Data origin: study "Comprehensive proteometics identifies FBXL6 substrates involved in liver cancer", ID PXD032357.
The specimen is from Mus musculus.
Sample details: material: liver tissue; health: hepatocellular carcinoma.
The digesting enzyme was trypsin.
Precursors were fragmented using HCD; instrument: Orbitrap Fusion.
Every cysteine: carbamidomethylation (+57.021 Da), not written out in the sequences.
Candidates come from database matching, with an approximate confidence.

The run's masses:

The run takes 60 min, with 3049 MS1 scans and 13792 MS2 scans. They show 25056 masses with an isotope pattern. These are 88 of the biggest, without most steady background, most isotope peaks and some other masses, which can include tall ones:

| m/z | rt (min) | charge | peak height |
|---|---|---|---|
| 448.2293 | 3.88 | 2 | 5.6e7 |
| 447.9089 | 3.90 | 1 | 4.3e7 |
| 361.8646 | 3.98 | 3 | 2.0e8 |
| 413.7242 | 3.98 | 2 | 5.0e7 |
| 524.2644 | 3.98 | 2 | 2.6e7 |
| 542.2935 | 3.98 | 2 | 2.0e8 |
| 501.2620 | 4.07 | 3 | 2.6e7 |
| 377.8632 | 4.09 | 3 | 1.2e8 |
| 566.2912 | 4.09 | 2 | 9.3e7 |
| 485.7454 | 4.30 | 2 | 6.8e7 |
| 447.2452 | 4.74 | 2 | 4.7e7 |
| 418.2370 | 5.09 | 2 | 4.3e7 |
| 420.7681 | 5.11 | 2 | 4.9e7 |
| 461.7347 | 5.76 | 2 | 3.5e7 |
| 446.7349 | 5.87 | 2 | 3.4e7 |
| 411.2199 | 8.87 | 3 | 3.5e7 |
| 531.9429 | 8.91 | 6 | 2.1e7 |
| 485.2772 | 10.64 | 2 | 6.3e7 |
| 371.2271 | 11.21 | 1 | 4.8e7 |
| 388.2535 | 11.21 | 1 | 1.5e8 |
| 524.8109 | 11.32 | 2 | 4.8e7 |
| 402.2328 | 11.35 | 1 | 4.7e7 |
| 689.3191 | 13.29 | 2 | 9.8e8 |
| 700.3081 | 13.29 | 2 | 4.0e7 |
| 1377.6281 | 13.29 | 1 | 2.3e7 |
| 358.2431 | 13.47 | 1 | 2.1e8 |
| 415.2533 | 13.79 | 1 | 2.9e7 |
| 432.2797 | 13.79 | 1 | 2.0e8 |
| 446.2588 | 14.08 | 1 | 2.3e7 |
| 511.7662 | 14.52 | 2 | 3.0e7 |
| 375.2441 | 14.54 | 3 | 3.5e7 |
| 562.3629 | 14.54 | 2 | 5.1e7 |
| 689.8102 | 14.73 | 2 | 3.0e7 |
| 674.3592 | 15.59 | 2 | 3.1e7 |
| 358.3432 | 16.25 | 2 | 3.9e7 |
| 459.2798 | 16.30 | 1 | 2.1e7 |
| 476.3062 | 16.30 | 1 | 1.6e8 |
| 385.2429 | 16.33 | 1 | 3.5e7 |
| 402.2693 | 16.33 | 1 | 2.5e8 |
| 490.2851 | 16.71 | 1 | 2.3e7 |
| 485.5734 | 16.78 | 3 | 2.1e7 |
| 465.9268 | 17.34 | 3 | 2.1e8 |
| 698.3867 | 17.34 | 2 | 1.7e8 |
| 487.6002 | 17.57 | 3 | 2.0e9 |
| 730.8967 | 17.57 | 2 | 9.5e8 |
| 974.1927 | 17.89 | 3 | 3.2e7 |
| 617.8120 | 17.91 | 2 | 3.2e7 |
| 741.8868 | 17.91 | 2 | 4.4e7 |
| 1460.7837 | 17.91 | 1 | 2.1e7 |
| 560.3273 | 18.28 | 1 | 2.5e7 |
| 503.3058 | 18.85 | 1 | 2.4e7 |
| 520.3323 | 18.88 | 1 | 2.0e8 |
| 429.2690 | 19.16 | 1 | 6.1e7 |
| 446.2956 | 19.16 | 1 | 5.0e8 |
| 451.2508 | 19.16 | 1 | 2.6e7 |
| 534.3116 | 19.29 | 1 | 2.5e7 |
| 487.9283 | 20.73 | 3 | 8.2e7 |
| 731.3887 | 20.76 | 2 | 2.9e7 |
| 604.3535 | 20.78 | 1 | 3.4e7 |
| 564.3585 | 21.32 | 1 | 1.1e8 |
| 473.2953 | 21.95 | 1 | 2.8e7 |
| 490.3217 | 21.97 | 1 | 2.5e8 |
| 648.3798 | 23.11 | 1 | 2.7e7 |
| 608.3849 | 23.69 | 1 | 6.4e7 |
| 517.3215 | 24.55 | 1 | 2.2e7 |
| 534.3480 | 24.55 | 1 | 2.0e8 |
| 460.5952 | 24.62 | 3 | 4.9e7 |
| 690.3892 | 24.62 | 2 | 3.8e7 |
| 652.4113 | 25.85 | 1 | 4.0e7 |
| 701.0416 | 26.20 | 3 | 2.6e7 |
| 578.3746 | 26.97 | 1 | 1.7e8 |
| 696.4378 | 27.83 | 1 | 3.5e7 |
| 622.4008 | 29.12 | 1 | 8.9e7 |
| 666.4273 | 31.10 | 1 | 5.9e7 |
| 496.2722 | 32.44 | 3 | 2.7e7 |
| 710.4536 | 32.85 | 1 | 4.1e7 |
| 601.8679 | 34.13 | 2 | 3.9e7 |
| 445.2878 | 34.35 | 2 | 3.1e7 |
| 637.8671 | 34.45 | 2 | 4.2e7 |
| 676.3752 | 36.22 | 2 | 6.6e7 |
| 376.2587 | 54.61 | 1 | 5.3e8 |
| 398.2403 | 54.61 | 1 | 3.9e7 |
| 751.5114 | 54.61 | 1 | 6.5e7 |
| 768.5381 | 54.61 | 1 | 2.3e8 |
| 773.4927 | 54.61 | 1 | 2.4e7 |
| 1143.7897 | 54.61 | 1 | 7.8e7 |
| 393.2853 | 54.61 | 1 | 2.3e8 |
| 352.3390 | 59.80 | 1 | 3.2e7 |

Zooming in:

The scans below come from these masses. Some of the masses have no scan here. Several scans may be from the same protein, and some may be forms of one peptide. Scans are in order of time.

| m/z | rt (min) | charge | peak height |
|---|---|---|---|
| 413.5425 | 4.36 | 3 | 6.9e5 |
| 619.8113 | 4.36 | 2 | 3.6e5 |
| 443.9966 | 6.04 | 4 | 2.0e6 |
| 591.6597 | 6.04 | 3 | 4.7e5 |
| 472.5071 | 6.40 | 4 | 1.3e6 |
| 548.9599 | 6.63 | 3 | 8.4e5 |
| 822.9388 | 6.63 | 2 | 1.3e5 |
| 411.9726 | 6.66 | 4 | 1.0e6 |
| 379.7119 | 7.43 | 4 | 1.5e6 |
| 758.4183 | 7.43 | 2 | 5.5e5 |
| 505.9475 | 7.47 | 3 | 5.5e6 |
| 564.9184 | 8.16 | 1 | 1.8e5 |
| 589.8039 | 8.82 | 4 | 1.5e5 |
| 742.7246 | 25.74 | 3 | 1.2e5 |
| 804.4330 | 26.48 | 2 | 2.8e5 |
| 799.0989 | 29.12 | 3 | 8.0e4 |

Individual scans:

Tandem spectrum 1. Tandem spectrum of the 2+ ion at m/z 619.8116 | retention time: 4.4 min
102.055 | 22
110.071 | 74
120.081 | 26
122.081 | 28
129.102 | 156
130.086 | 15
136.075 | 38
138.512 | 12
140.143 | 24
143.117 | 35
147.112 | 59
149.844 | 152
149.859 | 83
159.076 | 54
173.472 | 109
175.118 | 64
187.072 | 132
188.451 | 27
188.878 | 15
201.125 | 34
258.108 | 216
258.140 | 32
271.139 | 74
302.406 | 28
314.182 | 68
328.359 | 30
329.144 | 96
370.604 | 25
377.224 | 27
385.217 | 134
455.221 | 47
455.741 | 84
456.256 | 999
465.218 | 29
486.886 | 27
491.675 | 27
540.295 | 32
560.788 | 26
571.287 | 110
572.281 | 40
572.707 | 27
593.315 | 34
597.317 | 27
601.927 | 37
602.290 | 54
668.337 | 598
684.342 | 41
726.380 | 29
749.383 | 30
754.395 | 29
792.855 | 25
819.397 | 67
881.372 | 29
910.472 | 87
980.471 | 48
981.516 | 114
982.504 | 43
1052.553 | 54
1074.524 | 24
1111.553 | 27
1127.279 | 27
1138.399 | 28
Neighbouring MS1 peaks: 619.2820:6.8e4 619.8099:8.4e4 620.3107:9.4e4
Ranking:
1) DAAAK(+114.04)PDPSPR - 0.99
Matched peaks:
- y1, 175.118
- y4, 456.256
- y7, 910.472
- y7++, 455.741
- y8, 981.516
- y9, 1052.553
- b2, 187.072
- b3, 258.108
- b4, 329.144
- b5, 571.287
- b6, 668.337
- a2, 159.076
- int. AK(+114.04), 314.182
- int. AAK(+114.04), 385.217

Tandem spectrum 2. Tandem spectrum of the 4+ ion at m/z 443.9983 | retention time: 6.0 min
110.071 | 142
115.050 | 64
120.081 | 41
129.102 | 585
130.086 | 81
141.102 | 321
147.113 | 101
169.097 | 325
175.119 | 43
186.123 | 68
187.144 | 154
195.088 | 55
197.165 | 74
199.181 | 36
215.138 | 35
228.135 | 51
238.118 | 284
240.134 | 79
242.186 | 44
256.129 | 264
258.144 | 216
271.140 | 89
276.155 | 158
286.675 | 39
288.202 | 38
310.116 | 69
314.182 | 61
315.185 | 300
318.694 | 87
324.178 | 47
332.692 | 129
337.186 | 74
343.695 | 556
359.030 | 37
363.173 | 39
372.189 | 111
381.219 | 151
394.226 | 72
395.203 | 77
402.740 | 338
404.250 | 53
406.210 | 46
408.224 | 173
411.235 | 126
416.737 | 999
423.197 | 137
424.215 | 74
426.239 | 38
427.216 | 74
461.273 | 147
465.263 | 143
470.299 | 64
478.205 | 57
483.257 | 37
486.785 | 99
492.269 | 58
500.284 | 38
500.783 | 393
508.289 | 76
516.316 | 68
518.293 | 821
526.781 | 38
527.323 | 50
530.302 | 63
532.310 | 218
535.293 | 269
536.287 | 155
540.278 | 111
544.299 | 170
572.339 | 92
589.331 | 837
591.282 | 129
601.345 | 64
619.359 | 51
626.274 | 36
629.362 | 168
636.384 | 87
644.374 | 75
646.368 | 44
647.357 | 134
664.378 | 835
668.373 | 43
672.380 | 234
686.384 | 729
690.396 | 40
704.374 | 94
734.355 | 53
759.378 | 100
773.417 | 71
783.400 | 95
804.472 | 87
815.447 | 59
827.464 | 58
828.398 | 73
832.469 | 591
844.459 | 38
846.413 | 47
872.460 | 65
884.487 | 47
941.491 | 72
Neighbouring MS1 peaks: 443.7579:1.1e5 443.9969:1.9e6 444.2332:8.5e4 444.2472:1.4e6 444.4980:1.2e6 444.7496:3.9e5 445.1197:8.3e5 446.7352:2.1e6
Ranking:
1) KLLDGHPAPASPAK(+114.04)EK - 0.99
Matched peaks:
- y1, 147.113
- y2, 276.155
- y3, 518.293
- y4, 589.331
- y5, 686.384
- y5++, 343.695
- y6, 773.417
- y7, 844.459
- b2, 242.186
- b4, 470.299
- b5, 527.323
- b6, 664.378
- b6++, 332.692
- b7++, 381.219
- b8, 832.469
- b8++, 416.737
- b9++, 465.263
- b10++, 500.783
- b11++, 544.299
- y1-H2O, 129.102
- y1-NH3, 130.086
- y2-H2O, 258.144
- y3-H2O, 500.284
- y5-H2O, 668.373
- b6-H2O, 646.368
- b6-NH3, 647.357
- b6-NH3++, 324.178
- b8-NH3, 815.447
- b8-NH3++, 408.224
- b10-NH3++, 492.269
- b11-H2O++, 535.293
- a6, 636.384
- a8, 804.472
- int. PA-CO, 141.102
- int. PA, 169.097
- int. GH, 195.088
- int. PAS-H2O, 238.118
- int. APA, 240.134
- int. PAS, 256.129
- int. DGH, 310.116
- int. AK(+114.04), 314.182
- int. PAPA, 337.186
- int. K(+114.04)E, 372.189
- int. PAK(+114.04), 411.235
- int. LDGH, 423.197
- int. PAK(+114.04)E, 540.278
- imm. H, 110.071

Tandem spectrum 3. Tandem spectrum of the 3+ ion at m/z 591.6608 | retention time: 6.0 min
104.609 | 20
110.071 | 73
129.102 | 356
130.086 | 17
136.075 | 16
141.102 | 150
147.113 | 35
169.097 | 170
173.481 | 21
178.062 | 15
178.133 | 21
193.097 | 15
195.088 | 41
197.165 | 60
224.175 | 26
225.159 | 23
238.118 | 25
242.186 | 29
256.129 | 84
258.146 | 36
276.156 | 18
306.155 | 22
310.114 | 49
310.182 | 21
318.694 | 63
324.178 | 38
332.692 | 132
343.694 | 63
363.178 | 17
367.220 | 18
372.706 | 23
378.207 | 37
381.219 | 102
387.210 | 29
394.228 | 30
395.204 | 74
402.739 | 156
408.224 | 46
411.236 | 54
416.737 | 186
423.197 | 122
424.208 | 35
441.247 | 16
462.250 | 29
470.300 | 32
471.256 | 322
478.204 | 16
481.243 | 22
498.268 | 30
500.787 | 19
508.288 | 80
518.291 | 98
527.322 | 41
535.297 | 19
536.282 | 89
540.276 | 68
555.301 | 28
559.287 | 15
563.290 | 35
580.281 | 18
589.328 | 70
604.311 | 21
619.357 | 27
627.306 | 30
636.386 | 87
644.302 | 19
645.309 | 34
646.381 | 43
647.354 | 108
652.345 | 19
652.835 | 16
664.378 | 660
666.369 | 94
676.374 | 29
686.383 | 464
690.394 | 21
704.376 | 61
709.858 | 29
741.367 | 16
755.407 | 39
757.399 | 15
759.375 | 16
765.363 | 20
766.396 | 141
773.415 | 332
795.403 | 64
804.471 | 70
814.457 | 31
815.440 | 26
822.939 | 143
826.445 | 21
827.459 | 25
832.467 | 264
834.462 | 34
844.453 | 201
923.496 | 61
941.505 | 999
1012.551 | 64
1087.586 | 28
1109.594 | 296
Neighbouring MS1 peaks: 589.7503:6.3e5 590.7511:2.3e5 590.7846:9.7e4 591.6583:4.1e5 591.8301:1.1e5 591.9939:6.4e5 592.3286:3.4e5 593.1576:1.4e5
The same neutral mass as scan 2, at another charge and at about the same time. The peaks in common include that scan's y1, y2, y3, y4, y5, y5++, y6 and y7.
Ranking:
1) KLLDGHPAPASPAK(+114.04)EK - 0.99
Matched peaks:
- y1, 147.113
- y2, 276.156
- y3, 518.291
- y4, 589.328
- y5, 686.383
- y5++, 343.694
- y6, 773.415
- y6++, 387.210
- y7, 844.453
- y8, 941.505
- y8++, 471.256
- y9, 1012.551
- y10, 1109.594
- y10++, 555.301
- y12++, 652.345
- y13++, 709.858
- y14++, 766.396
- y15++, 822.939
- b2, 242.186
- b4, 470.300
- b5, 527.322
- b6, 664.378
- b6++, 332.692
- b7++, 381.219
- b8, 832.467
- b8++, 416.737
- b10++, 500.787
- b11, 1087.586
- y1-H2O, 129.102
- y1-NH3, 130.086
- y2-H2O, 258.146
- y6-H2O, 755.407
- y6-H2O++, 378.207
- y7-H2O, 826.445
- y8-H2O, 923.496
- y8-H2O++, 462.250
- b2-H2O, 224.175
- b2-NH3, 225.159
- b6-NH3, 647.354
- b6-NH3++, 324.178
- b7-NH3++, 372.706
- b8-H2O, 814.457
- b8-NH3, 815.440
- b8-NH3++, 408.224
- b11-H2O++, 535.297
- a6, 636.386
- a8, 804.471
- int. PA-CO, 141.102
- int. PA, 169.097
- int. GH, 195.088
- int. PAS-H2O, 238.118
- int. PAS, 256.129
- int. HPA, 306.155
- int. DGH, 310.114
- int. GHPA, 363.178
- int. PAK(+114.04), 411.236
- int. LDGH, 423.197
- int. SPAK(+114.04), 498.268
- int. PAK(+114.04)E, 540.276
- imm. H, 110.071

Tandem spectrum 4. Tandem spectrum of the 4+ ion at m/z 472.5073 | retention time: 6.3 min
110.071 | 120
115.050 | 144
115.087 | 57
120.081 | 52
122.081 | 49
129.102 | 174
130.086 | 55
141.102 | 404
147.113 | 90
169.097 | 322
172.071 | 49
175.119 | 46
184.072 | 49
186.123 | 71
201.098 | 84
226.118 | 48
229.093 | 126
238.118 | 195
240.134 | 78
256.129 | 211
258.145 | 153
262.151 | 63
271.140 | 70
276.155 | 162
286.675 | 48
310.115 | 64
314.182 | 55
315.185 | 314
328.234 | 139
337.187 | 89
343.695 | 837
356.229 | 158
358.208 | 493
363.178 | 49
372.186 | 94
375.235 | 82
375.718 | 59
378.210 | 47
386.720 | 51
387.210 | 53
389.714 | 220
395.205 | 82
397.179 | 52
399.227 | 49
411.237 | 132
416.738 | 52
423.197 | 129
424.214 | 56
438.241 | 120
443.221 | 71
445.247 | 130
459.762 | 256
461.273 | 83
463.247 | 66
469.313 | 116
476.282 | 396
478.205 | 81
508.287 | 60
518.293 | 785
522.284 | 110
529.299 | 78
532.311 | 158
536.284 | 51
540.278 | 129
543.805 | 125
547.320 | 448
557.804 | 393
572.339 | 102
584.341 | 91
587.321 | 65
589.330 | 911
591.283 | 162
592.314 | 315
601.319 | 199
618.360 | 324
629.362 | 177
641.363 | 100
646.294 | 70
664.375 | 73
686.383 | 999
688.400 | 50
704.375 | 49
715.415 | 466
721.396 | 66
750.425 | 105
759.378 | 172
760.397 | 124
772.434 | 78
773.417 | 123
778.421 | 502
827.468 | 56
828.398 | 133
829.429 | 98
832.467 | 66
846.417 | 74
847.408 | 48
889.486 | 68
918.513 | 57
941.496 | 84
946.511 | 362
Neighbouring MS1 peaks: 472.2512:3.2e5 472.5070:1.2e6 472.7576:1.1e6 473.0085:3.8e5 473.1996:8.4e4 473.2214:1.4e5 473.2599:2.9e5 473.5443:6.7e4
Against scan 2, this peptide measures about 114.04 Da heavier. The peaks in common include that scan's y1, y2, y3, y4, y5, y5++ and y6. Moved by the same mass, divided by the ion's charge: scan 2's b2 to 356.229, b4 to 584.341, b5 to 641.363, b6 to 778.421, b6++ to 389.714.
Ranking:
1) K(+114.04)LLDGHPAPASPAK(+114.04)EK - 0.60
2) something unlisted - 0.40
Matched peaks:
- y1, 147.113
- y2, 276.155
- y3, 518.293
- y4, 589.330
- y5, 686.383
- y5++, 343.695
- y6, 773.417
- y6++, 387.210
- y8, 941.496
- b2, 356.229
- b3, 469.313
- b4, 584.341
- b5, 641.363
- b6, 778.421
- b6++, 389.714
- b7++, 438.241
- b8, 946.511
- b9++, 522.284
- b10++, 557.804
- b11++, 601.319
- y1-H2O, 129.102
- y1-NH3, 130.086
- y2-H2O, 258.145
- y6-H2O++, 378.210
- b11-H2O++, 592.314
- a2, 328.234
- a6, 750.425
- a8, 918.513
- int. PA-CO, 141.102
- int. PA, 169.097
- int. PAS-H2O, 238.118
- int. APA, 240.134
- int. PAS, 256.129
- int. DGH, 310.115
- int. AK(+114.04), 314.182
- int. PAPA, 337.187
- int. GHPA, 363.178
- int. K(+114.04)E, 372.186
- int. PAK(+114.04), 411.237
- int. LDGH, 423.197
- int. PAK(+114.04)E, 540.278
- imm. H, 110.071

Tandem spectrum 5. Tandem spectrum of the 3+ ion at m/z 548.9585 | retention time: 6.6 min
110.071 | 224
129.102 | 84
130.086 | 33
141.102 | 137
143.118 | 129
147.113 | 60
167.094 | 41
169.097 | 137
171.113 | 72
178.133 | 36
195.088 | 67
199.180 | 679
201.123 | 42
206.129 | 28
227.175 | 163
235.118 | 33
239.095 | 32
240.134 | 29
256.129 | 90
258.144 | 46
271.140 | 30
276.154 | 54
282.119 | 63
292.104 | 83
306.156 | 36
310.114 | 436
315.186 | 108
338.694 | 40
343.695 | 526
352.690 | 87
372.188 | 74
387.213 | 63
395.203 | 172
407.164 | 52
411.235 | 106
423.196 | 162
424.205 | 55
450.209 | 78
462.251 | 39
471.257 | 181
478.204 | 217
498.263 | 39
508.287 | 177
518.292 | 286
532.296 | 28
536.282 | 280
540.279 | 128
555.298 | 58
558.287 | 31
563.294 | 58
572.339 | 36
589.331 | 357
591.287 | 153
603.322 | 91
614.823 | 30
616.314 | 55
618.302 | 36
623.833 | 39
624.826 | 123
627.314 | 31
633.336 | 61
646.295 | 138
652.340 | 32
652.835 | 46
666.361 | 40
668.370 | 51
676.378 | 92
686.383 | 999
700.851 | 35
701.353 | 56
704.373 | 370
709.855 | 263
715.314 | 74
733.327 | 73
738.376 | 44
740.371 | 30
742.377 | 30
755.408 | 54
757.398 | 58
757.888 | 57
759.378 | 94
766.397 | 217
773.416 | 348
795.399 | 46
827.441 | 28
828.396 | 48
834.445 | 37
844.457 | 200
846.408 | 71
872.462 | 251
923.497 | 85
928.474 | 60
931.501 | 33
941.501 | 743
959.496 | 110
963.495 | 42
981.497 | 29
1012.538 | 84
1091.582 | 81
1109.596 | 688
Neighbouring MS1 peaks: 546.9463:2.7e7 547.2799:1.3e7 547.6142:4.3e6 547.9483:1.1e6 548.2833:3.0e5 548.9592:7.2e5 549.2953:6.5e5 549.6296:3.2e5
Against scan 3, the neutral mass is about 128.11 Da lighter. Shared peaks include that scan's y8, y8++, y9, y10, y10++, y12++, y13++ and y14++. Shifted by that mass, divided by the ion's charge: scan 3's b6 to 536.282 (b5 here), b8 to 704.373 (b7 here), b8++ to 352.690 (b7++ here), b11 to 959.496 (b10 here).
Ranking:
1) LLDGHPAPASPAK(+114.04)EK - 0.90
Matched peaks:
- y1, 147.113
- y2, 276.154
- y3, 518.292
- y4, 589.331
- y5, 686.383
- y5++, 343.695
- y6, 773.416
- y6++, 387.213
- y7, 844.457
- y8, 941.501
- y8++, 471.257
- y9, 1012.538
- y10, 1109.596
- y10++, 555.298
- y11++, 623.833
- y12++, 652.340
- y13++, 709.855
- y14++, 766.397
- b2, 227.175
- b5, 536.282
- b6, 633.336
- b7, 704.373
- b7++, 352.690
- b9, 872.462
- b10, 959.496
- y1-H2O, 129.102
- y1-NH3, 130.086
- y2-H2O, 258.144
- y5-H2O, 668.370
- y6-H2O, 755.408
- y8-H2O, 923.497
- y8-H2O++, 462.251
- y9-NH3++, 498.263
- y10-H2O, 1091.582
- y11-H2O++, 614.823
- y13-H2O++, 700.851
- y14-H2O++, 757.398
- y14-NH3++, 757.888
- a2, 199.180
- a5, 508.287
- a7, 676.378
- a10, 931.501
- int. PA-CO, 141.102
- int. GH-CO, 167.094
- int. PA, 169.097
- int. GH, 195.088
- int. HP, 235.118
- int. APA, 240.134
- int. PAS, 256.129
- int. HPA, 306.156
- int. DGH, 310.114
- int. K(+114.04)E, 372.188
- int. DGHP, 407.164
- int. PAK(+114.04), 411.235
- int. LDGH, 423.196
- int. PAK(+114.04)E, 540.279
- int. PASPAK(+114.04), 666.361
- imm. H, 110.071
- y13-H2O++ M+1, 701.353

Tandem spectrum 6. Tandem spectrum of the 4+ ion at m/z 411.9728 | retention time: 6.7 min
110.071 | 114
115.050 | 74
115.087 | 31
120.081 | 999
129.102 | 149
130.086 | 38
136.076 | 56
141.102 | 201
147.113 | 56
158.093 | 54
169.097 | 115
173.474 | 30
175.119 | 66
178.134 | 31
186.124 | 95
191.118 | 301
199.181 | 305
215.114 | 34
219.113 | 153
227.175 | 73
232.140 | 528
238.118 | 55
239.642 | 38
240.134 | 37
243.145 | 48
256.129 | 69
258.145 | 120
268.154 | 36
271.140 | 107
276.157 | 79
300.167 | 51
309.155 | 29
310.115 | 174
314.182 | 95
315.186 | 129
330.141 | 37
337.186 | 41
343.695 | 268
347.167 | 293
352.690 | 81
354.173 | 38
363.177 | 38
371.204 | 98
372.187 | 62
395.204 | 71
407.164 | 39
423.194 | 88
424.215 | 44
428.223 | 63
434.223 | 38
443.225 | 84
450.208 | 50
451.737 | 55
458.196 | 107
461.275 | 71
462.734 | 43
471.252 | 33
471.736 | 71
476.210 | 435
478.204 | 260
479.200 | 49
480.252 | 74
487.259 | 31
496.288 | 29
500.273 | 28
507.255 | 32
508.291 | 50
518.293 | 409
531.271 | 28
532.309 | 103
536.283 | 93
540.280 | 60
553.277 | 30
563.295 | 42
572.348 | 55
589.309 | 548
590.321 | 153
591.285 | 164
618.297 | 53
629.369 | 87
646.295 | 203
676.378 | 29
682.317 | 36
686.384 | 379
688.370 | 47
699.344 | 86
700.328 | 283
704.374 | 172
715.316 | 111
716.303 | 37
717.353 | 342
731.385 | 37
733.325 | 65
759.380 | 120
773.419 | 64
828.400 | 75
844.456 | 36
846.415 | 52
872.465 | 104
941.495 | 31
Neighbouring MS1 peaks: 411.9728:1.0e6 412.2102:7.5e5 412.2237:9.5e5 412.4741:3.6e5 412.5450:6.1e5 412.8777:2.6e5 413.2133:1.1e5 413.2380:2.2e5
Same neutral mass as scan 5, in a different charge state and at about the same time. Recurring here: that scan's y2, y3, y5, y5++, y6, y7, y8 and y8++.
Ranking:
1) LLDGHPAPASPAK(+114.04)EK - 0.99
Matched peaks:
- y1, 147.113
- y2, 276.157
- y3, 518.293
- y5, 686.384
- y5++, 343.695
- y6, 773.419
- y7, 844.456
- y8, 941.495
- y8++, 471.252
- b2, 227.175
- b5, 536.283
- b7, 704.374
- b7++, 352.690
- b9, 872.465
- b10++, 480.252
- y1-H2O, 129.102
- y1-NH3, 130.086
- y2-H2O, 258.145
- a2, 199.181
- a5, 508.291
- a7, 676.378
- int. PAS-H2O, 238.118
- int. APA, 240.134
- int. PAS, 256.129
- int. DGH, 310.115
- int. PAPA, 337.186
- int. GHPA, 363.177
- int. AK(+114.04)E, 443.225
- int. PAK(+114.04)E, 540.280
- imm. H, 110.071

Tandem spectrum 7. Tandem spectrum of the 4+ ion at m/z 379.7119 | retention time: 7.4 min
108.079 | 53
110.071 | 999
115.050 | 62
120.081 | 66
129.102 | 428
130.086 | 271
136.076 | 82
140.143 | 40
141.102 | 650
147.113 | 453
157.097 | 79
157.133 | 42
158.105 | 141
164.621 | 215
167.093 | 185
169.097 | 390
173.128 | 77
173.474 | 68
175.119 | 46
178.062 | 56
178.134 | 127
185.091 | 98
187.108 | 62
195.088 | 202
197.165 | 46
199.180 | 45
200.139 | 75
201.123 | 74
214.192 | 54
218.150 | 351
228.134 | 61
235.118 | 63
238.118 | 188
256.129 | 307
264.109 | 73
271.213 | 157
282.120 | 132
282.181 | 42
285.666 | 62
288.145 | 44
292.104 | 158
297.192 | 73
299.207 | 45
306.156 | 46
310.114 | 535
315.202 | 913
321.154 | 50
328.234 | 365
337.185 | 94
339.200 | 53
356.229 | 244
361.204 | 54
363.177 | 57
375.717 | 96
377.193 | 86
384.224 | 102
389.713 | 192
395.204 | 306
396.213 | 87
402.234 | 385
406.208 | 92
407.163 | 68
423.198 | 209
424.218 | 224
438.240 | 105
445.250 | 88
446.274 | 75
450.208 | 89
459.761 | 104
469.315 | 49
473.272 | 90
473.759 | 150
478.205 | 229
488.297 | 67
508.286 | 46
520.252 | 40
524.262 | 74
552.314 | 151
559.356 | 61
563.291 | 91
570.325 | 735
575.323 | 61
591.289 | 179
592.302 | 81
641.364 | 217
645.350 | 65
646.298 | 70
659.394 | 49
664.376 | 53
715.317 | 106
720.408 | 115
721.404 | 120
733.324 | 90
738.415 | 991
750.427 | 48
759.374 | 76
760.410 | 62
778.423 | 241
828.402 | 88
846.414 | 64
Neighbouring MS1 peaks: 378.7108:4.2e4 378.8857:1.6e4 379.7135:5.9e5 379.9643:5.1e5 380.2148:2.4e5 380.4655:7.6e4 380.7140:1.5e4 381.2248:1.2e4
Ranking:
1) K(+114.04)LLDGHPAPASPAK - 0.99
Matched peaks:
- y1, 147.113
- y2, 218.150
- y3, 315.202
- y3++, 158.105
- y4, 402.234
- y5, 473.272
- y6, 570.325
- y6++, 285.666
- y8, 738.415
- y11++, 524.262
- b2, 356.229
- b3, 469.315
- b5, 641.364
- b6, 778.423
- b6++, 389.713
- b7++, 438.240
- b8++, 473.759
- y1-H2O, 129.102
- y1-NH3, 130.086
- y2-H2O, 200.139
- y2-NH3, 201.123
- y3-H2O, 297.192
- y4-H2O, 384.224
- y5-H2O++, 228.134
- y6-H2O, 552.314
- y8-H2O, 720.408
- b2-NH3, 339.200
- b6-H2O, 760.410
- a2, 328.234
- a6, 750.427
- int. PA-CO, 141.102
- int. SP-CO, 157.097
- int. GH-CO, 167.093
- int. PA, 169.097
- int. SP, 185.091
- int. GH, 195.088
- int. HP, 235.118
- int. PAS-H2O, 238.118
- int. PAS, 256.129
- int. HPA, 306.156
- int. DGH, 310.114
- int. PAPA, 337.185
- int. GHPA, 363.177
- int. LDGH, 423.198
- int. PAPAS, 424.218
- imm. H, 110.071

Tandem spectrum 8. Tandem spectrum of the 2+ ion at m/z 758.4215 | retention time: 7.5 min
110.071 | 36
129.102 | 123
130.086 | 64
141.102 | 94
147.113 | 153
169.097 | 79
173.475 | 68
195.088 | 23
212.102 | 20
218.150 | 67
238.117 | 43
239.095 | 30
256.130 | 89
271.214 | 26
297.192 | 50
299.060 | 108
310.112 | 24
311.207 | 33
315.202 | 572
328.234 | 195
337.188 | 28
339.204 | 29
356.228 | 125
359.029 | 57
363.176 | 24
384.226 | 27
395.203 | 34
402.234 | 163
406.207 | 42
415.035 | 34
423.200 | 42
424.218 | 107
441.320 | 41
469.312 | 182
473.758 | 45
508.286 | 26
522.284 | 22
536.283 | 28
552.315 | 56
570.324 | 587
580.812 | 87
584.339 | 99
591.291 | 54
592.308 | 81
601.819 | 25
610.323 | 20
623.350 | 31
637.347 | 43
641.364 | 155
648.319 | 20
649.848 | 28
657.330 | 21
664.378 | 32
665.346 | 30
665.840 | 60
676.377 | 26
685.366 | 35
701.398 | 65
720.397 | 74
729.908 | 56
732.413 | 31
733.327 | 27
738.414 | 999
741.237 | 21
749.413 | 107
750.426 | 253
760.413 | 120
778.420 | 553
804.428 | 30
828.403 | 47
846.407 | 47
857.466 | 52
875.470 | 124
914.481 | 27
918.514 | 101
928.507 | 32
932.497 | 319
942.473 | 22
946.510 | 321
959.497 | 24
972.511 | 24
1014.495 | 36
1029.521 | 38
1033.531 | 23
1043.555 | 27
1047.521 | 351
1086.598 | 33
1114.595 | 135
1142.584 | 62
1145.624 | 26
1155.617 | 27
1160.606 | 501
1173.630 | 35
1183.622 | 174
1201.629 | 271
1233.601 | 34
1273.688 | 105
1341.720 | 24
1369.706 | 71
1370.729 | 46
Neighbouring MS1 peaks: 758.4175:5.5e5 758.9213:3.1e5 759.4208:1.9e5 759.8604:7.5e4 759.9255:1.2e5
Same neutral mass as scan 7, in a different charge state and at about the same time. The peaks in common include scan 7's b6, b8++, y1, y2, y3, y4, y6 and y8.
Ranking:
1) K(+114.04)LLDGHPAPASPAK - 0.90
Matched peaks:
- y1, 147.113
- y2, 218.150
- y3, 315.202
- y4, 402.234
- y6, 570.324
- y8, 738.414
- y10, 932.497
- y11, 1047.521
- y12, 1160.606
- y13, 1273.688
- y13++, 637.347
- b2, 356.228
- b3, 469.312
- b4, 584.339
- b5, 641.364
- b6, 778.420
- b7, 875.470
- b8, 946.510
- b8++, 473.758
- b9, 1043.555
- b9++, 522.284
- b10, 1114.595
- b11, 1201.629
- b12++, 649.848
- b13++, 685.366
- y1-H2O, 129.102
- y1-NH3, 130.086
- y3-H2O, 297.192
- y4-H2O, 384.226
- y6-H2O, 552.315
- y8-H2O, 720.397
- y10-H2O, 914.481
- y12-H2O, 1142.584
- b2-NH3, 339.204
- b5-H2O, 623.350
- b6-H2O, 760.413
- b7-H2O, 857.466
- b8-H2O, 928.507
- b11-H2O, 1183.622
- b11-H2O++, 592.308
- a2, 328.234
- a3, 441.320
- a6, 750.426
- a8, 918.514
- a10, 1086.598
- a11, 1173.630
- p-H2O++, 749.413
- int. PA-CO, 141.102
- int. PA, 169.097
- int. GH, 195.088
- int. PAS-H2O, 238.117
- int. PAS, 256.130
- int. DGH, 310.112
- int. PAPA, 337.188
- int. GHPA, 363.176
- int. LDGH, 423.200
- int. PAPAS, 424.218
- imm. H, 110.071

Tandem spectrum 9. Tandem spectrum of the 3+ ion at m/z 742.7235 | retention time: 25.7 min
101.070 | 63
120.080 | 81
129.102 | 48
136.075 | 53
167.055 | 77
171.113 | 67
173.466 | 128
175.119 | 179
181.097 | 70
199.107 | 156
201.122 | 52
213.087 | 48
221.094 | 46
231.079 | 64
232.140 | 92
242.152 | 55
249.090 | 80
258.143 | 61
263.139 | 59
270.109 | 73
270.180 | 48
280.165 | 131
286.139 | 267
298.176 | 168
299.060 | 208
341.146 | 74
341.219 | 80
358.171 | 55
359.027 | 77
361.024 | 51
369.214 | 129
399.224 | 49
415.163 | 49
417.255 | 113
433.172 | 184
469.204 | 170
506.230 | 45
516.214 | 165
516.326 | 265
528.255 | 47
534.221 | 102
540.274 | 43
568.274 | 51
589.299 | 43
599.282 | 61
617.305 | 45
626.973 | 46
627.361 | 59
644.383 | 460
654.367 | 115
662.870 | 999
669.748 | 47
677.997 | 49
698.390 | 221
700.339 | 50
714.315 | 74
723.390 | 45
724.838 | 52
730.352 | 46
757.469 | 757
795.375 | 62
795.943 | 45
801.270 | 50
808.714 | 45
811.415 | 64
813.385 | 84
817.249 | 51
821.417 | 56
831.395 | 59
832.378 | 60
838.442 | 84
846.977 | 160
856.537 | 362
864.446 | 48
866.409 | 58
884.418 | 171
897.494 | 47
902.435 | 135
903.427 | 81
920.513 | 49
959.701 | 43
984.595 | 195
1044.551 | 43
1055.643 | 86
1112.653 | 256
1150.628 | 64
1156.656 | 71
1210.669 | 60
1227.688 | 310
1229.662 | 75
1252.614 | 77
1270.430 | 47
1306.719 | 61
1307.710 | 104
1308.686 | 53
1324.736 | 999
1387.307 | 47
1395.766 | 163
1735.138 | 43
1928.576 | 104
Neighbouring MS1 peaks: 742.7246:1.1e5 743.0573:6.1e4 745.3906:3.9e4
Ranking:
1) DGLM(+15.99)TPTVAPN(+0.98)GAQVLQVK(+114.04)R - 0.90
Matched peaks:
- y1, 175.119
- y2, 417.255
- y3, 516.326
- y4, 644.383
- y5, 757.469
- y6, 856.537
- y7, 984.595
- y8, 1055.643
- y9, 1112.653
- y10, 1227.688
- y11, 1324.736
- y11++, 662.870
- y12, 1395.766
- y12++, 698.390
- y15++, 846.977
- y16++, 897.494
- b3, 286.139
- b4, 433.172
- b5, 534.221
- b8, 831.395
- b9, 902.435
- y4-NH3, 627.361
- y10-NH3, 1210.669
- y11-NH3, 1307.710
- b4-H2O, 415.163
- b5-H2O, 516.214
- b7-H2O, 714.315
- b8-H2O, 813.385
- b9-H2O, 884.418
- a3, 258.143
- a5, 506.230
- int. GL, 171.113
- int. TP-H2O, 181.097
- int. TP, 199.107
- int. TV, 201.122
- int. PN(+0.98), 213.087
- int. M(+15.99)T-CO, 221.094
- int. M(+15.99)T-H2O, 231.079
- int. LQ, 242.152
- int. M(+15.99)T, 249.090
- int. PN(+0.98)G, 270.109
- int. PTV-H2O, 280.165
- int. PTV, 298.176
- int. APN(+0.98)G, 341.146
- int. QVL, 341.219
- int. PTVA, 369.214
- int. TPTV, 399.224
- int. PN(+0.98)GAQ, 469.204
- int. PN(+0.98)GAQV, 568.274
- imm. Q, 101.070

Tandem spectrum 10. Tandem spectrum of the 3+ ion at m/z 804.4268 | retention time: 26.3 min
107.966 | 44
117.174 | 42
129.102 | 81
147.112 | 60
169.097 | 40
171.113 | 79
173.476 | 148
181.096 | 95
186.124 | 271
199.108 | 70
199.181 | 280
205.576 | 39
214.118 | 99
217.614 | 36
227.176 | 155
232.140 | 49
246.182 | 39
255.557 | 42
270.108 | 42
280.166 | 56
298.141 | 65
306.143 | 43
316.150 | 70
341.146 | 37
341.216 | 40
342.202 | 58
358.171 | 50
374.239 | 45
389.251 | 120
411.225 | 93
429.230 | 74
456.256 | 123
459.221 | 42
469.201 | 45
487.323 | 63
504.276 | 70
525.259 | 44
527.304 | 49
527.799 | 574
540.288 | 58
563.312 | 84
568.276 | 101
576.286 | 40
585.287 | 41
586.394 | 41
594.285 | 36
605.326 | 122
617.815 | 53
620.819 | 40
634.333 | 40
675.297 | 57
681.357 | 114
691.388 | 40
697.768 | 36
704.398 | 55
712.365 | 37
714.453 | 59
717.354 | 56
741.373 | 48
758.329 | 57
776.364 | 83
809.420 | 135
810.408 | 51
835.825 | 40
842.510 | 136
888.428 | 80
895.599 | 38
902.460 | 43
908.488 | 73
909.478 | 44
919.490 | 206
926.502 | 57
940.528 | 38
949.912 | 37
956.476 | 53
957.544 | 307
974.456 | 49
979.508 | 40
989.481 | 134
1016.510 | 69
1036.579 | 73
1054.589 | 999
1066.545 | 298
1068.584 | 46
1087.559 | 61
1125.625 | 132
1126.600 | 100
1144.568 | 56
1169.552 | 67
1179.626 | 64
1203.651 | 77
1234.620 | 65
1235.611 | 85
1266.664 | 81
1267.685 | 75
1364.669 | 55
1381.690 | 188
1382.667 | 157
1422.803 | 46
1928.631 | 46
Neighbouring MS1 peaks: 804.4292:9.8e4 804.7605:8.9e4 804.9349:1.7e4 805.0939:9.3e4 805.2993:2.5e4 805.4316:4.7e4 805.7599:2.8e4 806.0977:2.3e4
Ranking:
1) NVK(+114.04)DGLM(+15.99)TPTVAPN(+0.98)GAQVLQVK - 0.90
Matched peaks:
- y1, 147.112
- y2, 246.182
- y3, 374.239
- y4, 487.323
- y5, 586.394
- y6, 714.453
- y8, 842.510
- y9, 957.544
- y10, 1054.589
- y10++, 527.799
- y11, 1125.625
- y11++, 563.312
- y14, 1422.803
- b2, 214.118
- b3, 456.256
- b7, 888.428
- b8, 989.481
- b10++, 594.285
- y1-H2O, 129.102
- b5-NH3++, 306.143
- b10-H2O, 1169.552
- b10-H2O++, 585.287
- b14-H2O++, 776.364
- a2, 186.124
- int. PN(+0.98)G, 270.108
- int. APN(+0.98)G, 341.146
- int. QVL, 341.216
- int. PN(+0.98)GAQ, 469.201
- int. PN(+0.98)GAQV, 568.276

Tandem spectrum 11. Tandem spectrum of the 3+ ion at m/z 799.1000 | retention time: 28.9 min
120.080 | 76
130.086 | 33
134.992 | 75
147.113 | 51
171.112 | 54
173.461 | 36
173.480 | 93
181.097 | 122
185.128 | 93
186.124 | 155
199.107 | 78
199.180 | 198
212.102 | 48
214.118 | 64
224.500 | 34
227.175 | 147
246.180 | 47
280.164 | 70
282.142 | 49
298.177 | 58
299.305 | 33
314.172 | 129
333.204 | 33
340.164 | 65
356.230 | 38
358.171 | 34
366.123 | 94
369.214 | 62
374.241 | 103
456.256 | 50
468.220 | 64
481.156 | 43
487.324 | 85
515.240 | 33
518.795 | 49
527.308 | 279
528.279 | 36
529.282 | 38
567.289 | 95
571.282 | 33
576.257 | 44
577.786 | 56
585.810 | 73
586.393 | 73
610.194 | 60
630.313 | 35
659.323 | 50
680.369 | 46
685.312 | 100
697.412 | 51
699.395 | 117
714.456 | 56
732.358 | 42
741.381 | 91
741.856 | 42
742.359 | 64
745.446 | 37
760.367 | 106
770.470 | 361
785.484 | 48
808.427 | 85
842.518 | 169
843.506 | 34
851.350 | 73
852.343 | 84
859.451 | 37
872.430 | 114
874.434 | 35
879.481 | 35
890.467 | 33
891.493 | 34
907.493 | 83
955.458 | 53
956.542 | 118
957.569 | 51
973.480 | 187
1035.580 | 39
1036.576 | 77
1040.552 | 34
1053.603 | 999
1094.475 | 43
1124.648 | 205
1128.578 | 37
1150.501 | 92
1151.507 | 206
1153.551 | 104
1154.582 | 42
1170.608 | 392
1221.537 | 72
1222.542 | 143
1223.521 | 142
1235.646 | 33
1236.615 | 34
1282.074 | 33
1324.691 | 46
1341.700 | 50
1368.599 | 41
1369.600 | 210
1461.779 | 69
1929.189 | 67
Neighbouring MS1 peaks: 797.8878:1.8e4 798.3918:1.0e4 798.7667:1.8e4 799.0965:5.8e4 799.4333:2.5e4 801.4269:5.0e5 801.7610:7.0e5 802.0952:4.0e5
Ranking:
1) NVK(+114.04)DGLMTPTVAPNGAQVLQVK isolated at M+1 - 0.99
Matched peaks:
- y1, 147.113
- y2, 246.180
- y3, 374.241
- y4, 487.324
- y5, 586.393
- y6, 714.456
- y7, 785.484
- y8, 842.518
- y9, 956.542
- y10, 1053.603
- y10++, 527.308
- y11, 1124.648
- b2, 214.118
- b3, 456.256
- b4, 571.282
- b6, 741.381
- b7, 872.430
- b8, 973.480
- b12, 1341.700
- y1-NH3, 130.086
- y3-H2O, 356.230
- y6-NH3, 697.412
- y10-NH3, 1036.576
- y10-NH3++, 518.795
- b8-H2O, 955.458
- b10-H2O, 1153.551
- b10-NH3++, 577.786
- a2, 186.124
- int. PTV-H2O, 280.164
- int. PTV, 298.177
- int. APNG, 340.164
- int. PTVA, 369.214
- int. PNGAQ, 468.220
- int. K(+114.04)DGL, 528.279
- int. PNGAQV, 567.289
- int. K(+114.04)DGL M+1, 529.282

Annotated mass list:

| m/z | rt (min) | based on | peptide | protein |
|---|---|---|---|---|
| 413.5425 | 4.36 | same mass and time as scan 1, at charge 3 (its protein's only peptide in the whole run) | DAAAK(+114.04)PDPSPR | Peg10 (rests on one peptide) |
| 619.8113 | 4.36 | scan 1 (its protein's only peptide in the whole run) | DAAAK(+114.04)PDPSPR | Peg10 (rests on one peptide) |
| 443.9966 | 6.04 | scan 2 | KLLDGHPAPASPAK(+114.04)EK | Tmem176b |
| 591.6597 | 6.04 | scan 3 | KLLDGHPAPASPAK(+114.04)EK | Tmem176b |
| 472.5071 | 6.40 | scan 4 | K(+114.04)LLDGHPAPASPAK(+114.04)EK (uncertain) | Tmem176b, if the peptide is right |
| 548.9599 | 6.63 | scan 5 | LLDGHPAPASPAK(+114.04)EK | Tmem176b |
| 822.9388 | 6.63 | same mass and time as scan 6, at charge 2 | LLDGHPAPASPAK(+114.04)EK | Tmem176b |
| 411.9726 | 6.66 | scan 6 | LLDGHPAPASPAK(+114.04)EK | Tmem176b |
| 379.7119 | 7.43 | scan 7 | K(+114.04)LLDGHPAPASPAK | Tmem176b |
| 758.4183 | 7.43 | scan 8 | K(+114.04)LLDGHPAPASPAK | Tmem176b |
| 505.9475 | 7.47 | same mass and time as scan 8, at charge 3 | K(+114.04)LLDGHPAPASPAK | Tmem176b |
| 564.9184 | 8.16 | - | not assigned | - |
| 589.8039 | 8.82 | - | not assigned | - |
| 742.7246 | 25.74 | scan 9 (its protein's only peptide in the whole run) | DGLM(+15.99)TPTVAPN(+0.98)GAQVLQVK(+114.04)R | Peg10 (rests on one peptide) |
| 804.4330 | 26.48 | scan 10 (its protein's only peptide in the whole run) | NVK(+114.04)DGLM(+15.99)TPTVAPN(+0.98)GAQVLQVK | Peg10 (rests on one peptide) |
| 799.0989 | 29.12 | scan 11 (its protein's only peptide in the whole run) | NVK(+114.04)DGLMTPTVAPNGAQVLQVK isolated at M+1 | Peg10 (rests on one peptide) |

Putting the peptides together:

- Scans 1, 9, 10 and 11: 3 peptides of Retrotransposon-derived protein PEG10 (Peg10, Q7TN75). These scans cover residues 299-309 and 811-833 of its 958 residues.
- Scans 2, 3, 5, 6, 7 and 8: 3 peptides of Transmembrane protein 176B (Tmem176b, Q9R1Q6). These scans cover residues 243-258 of its 263 residues. Scan 4 may belong here too.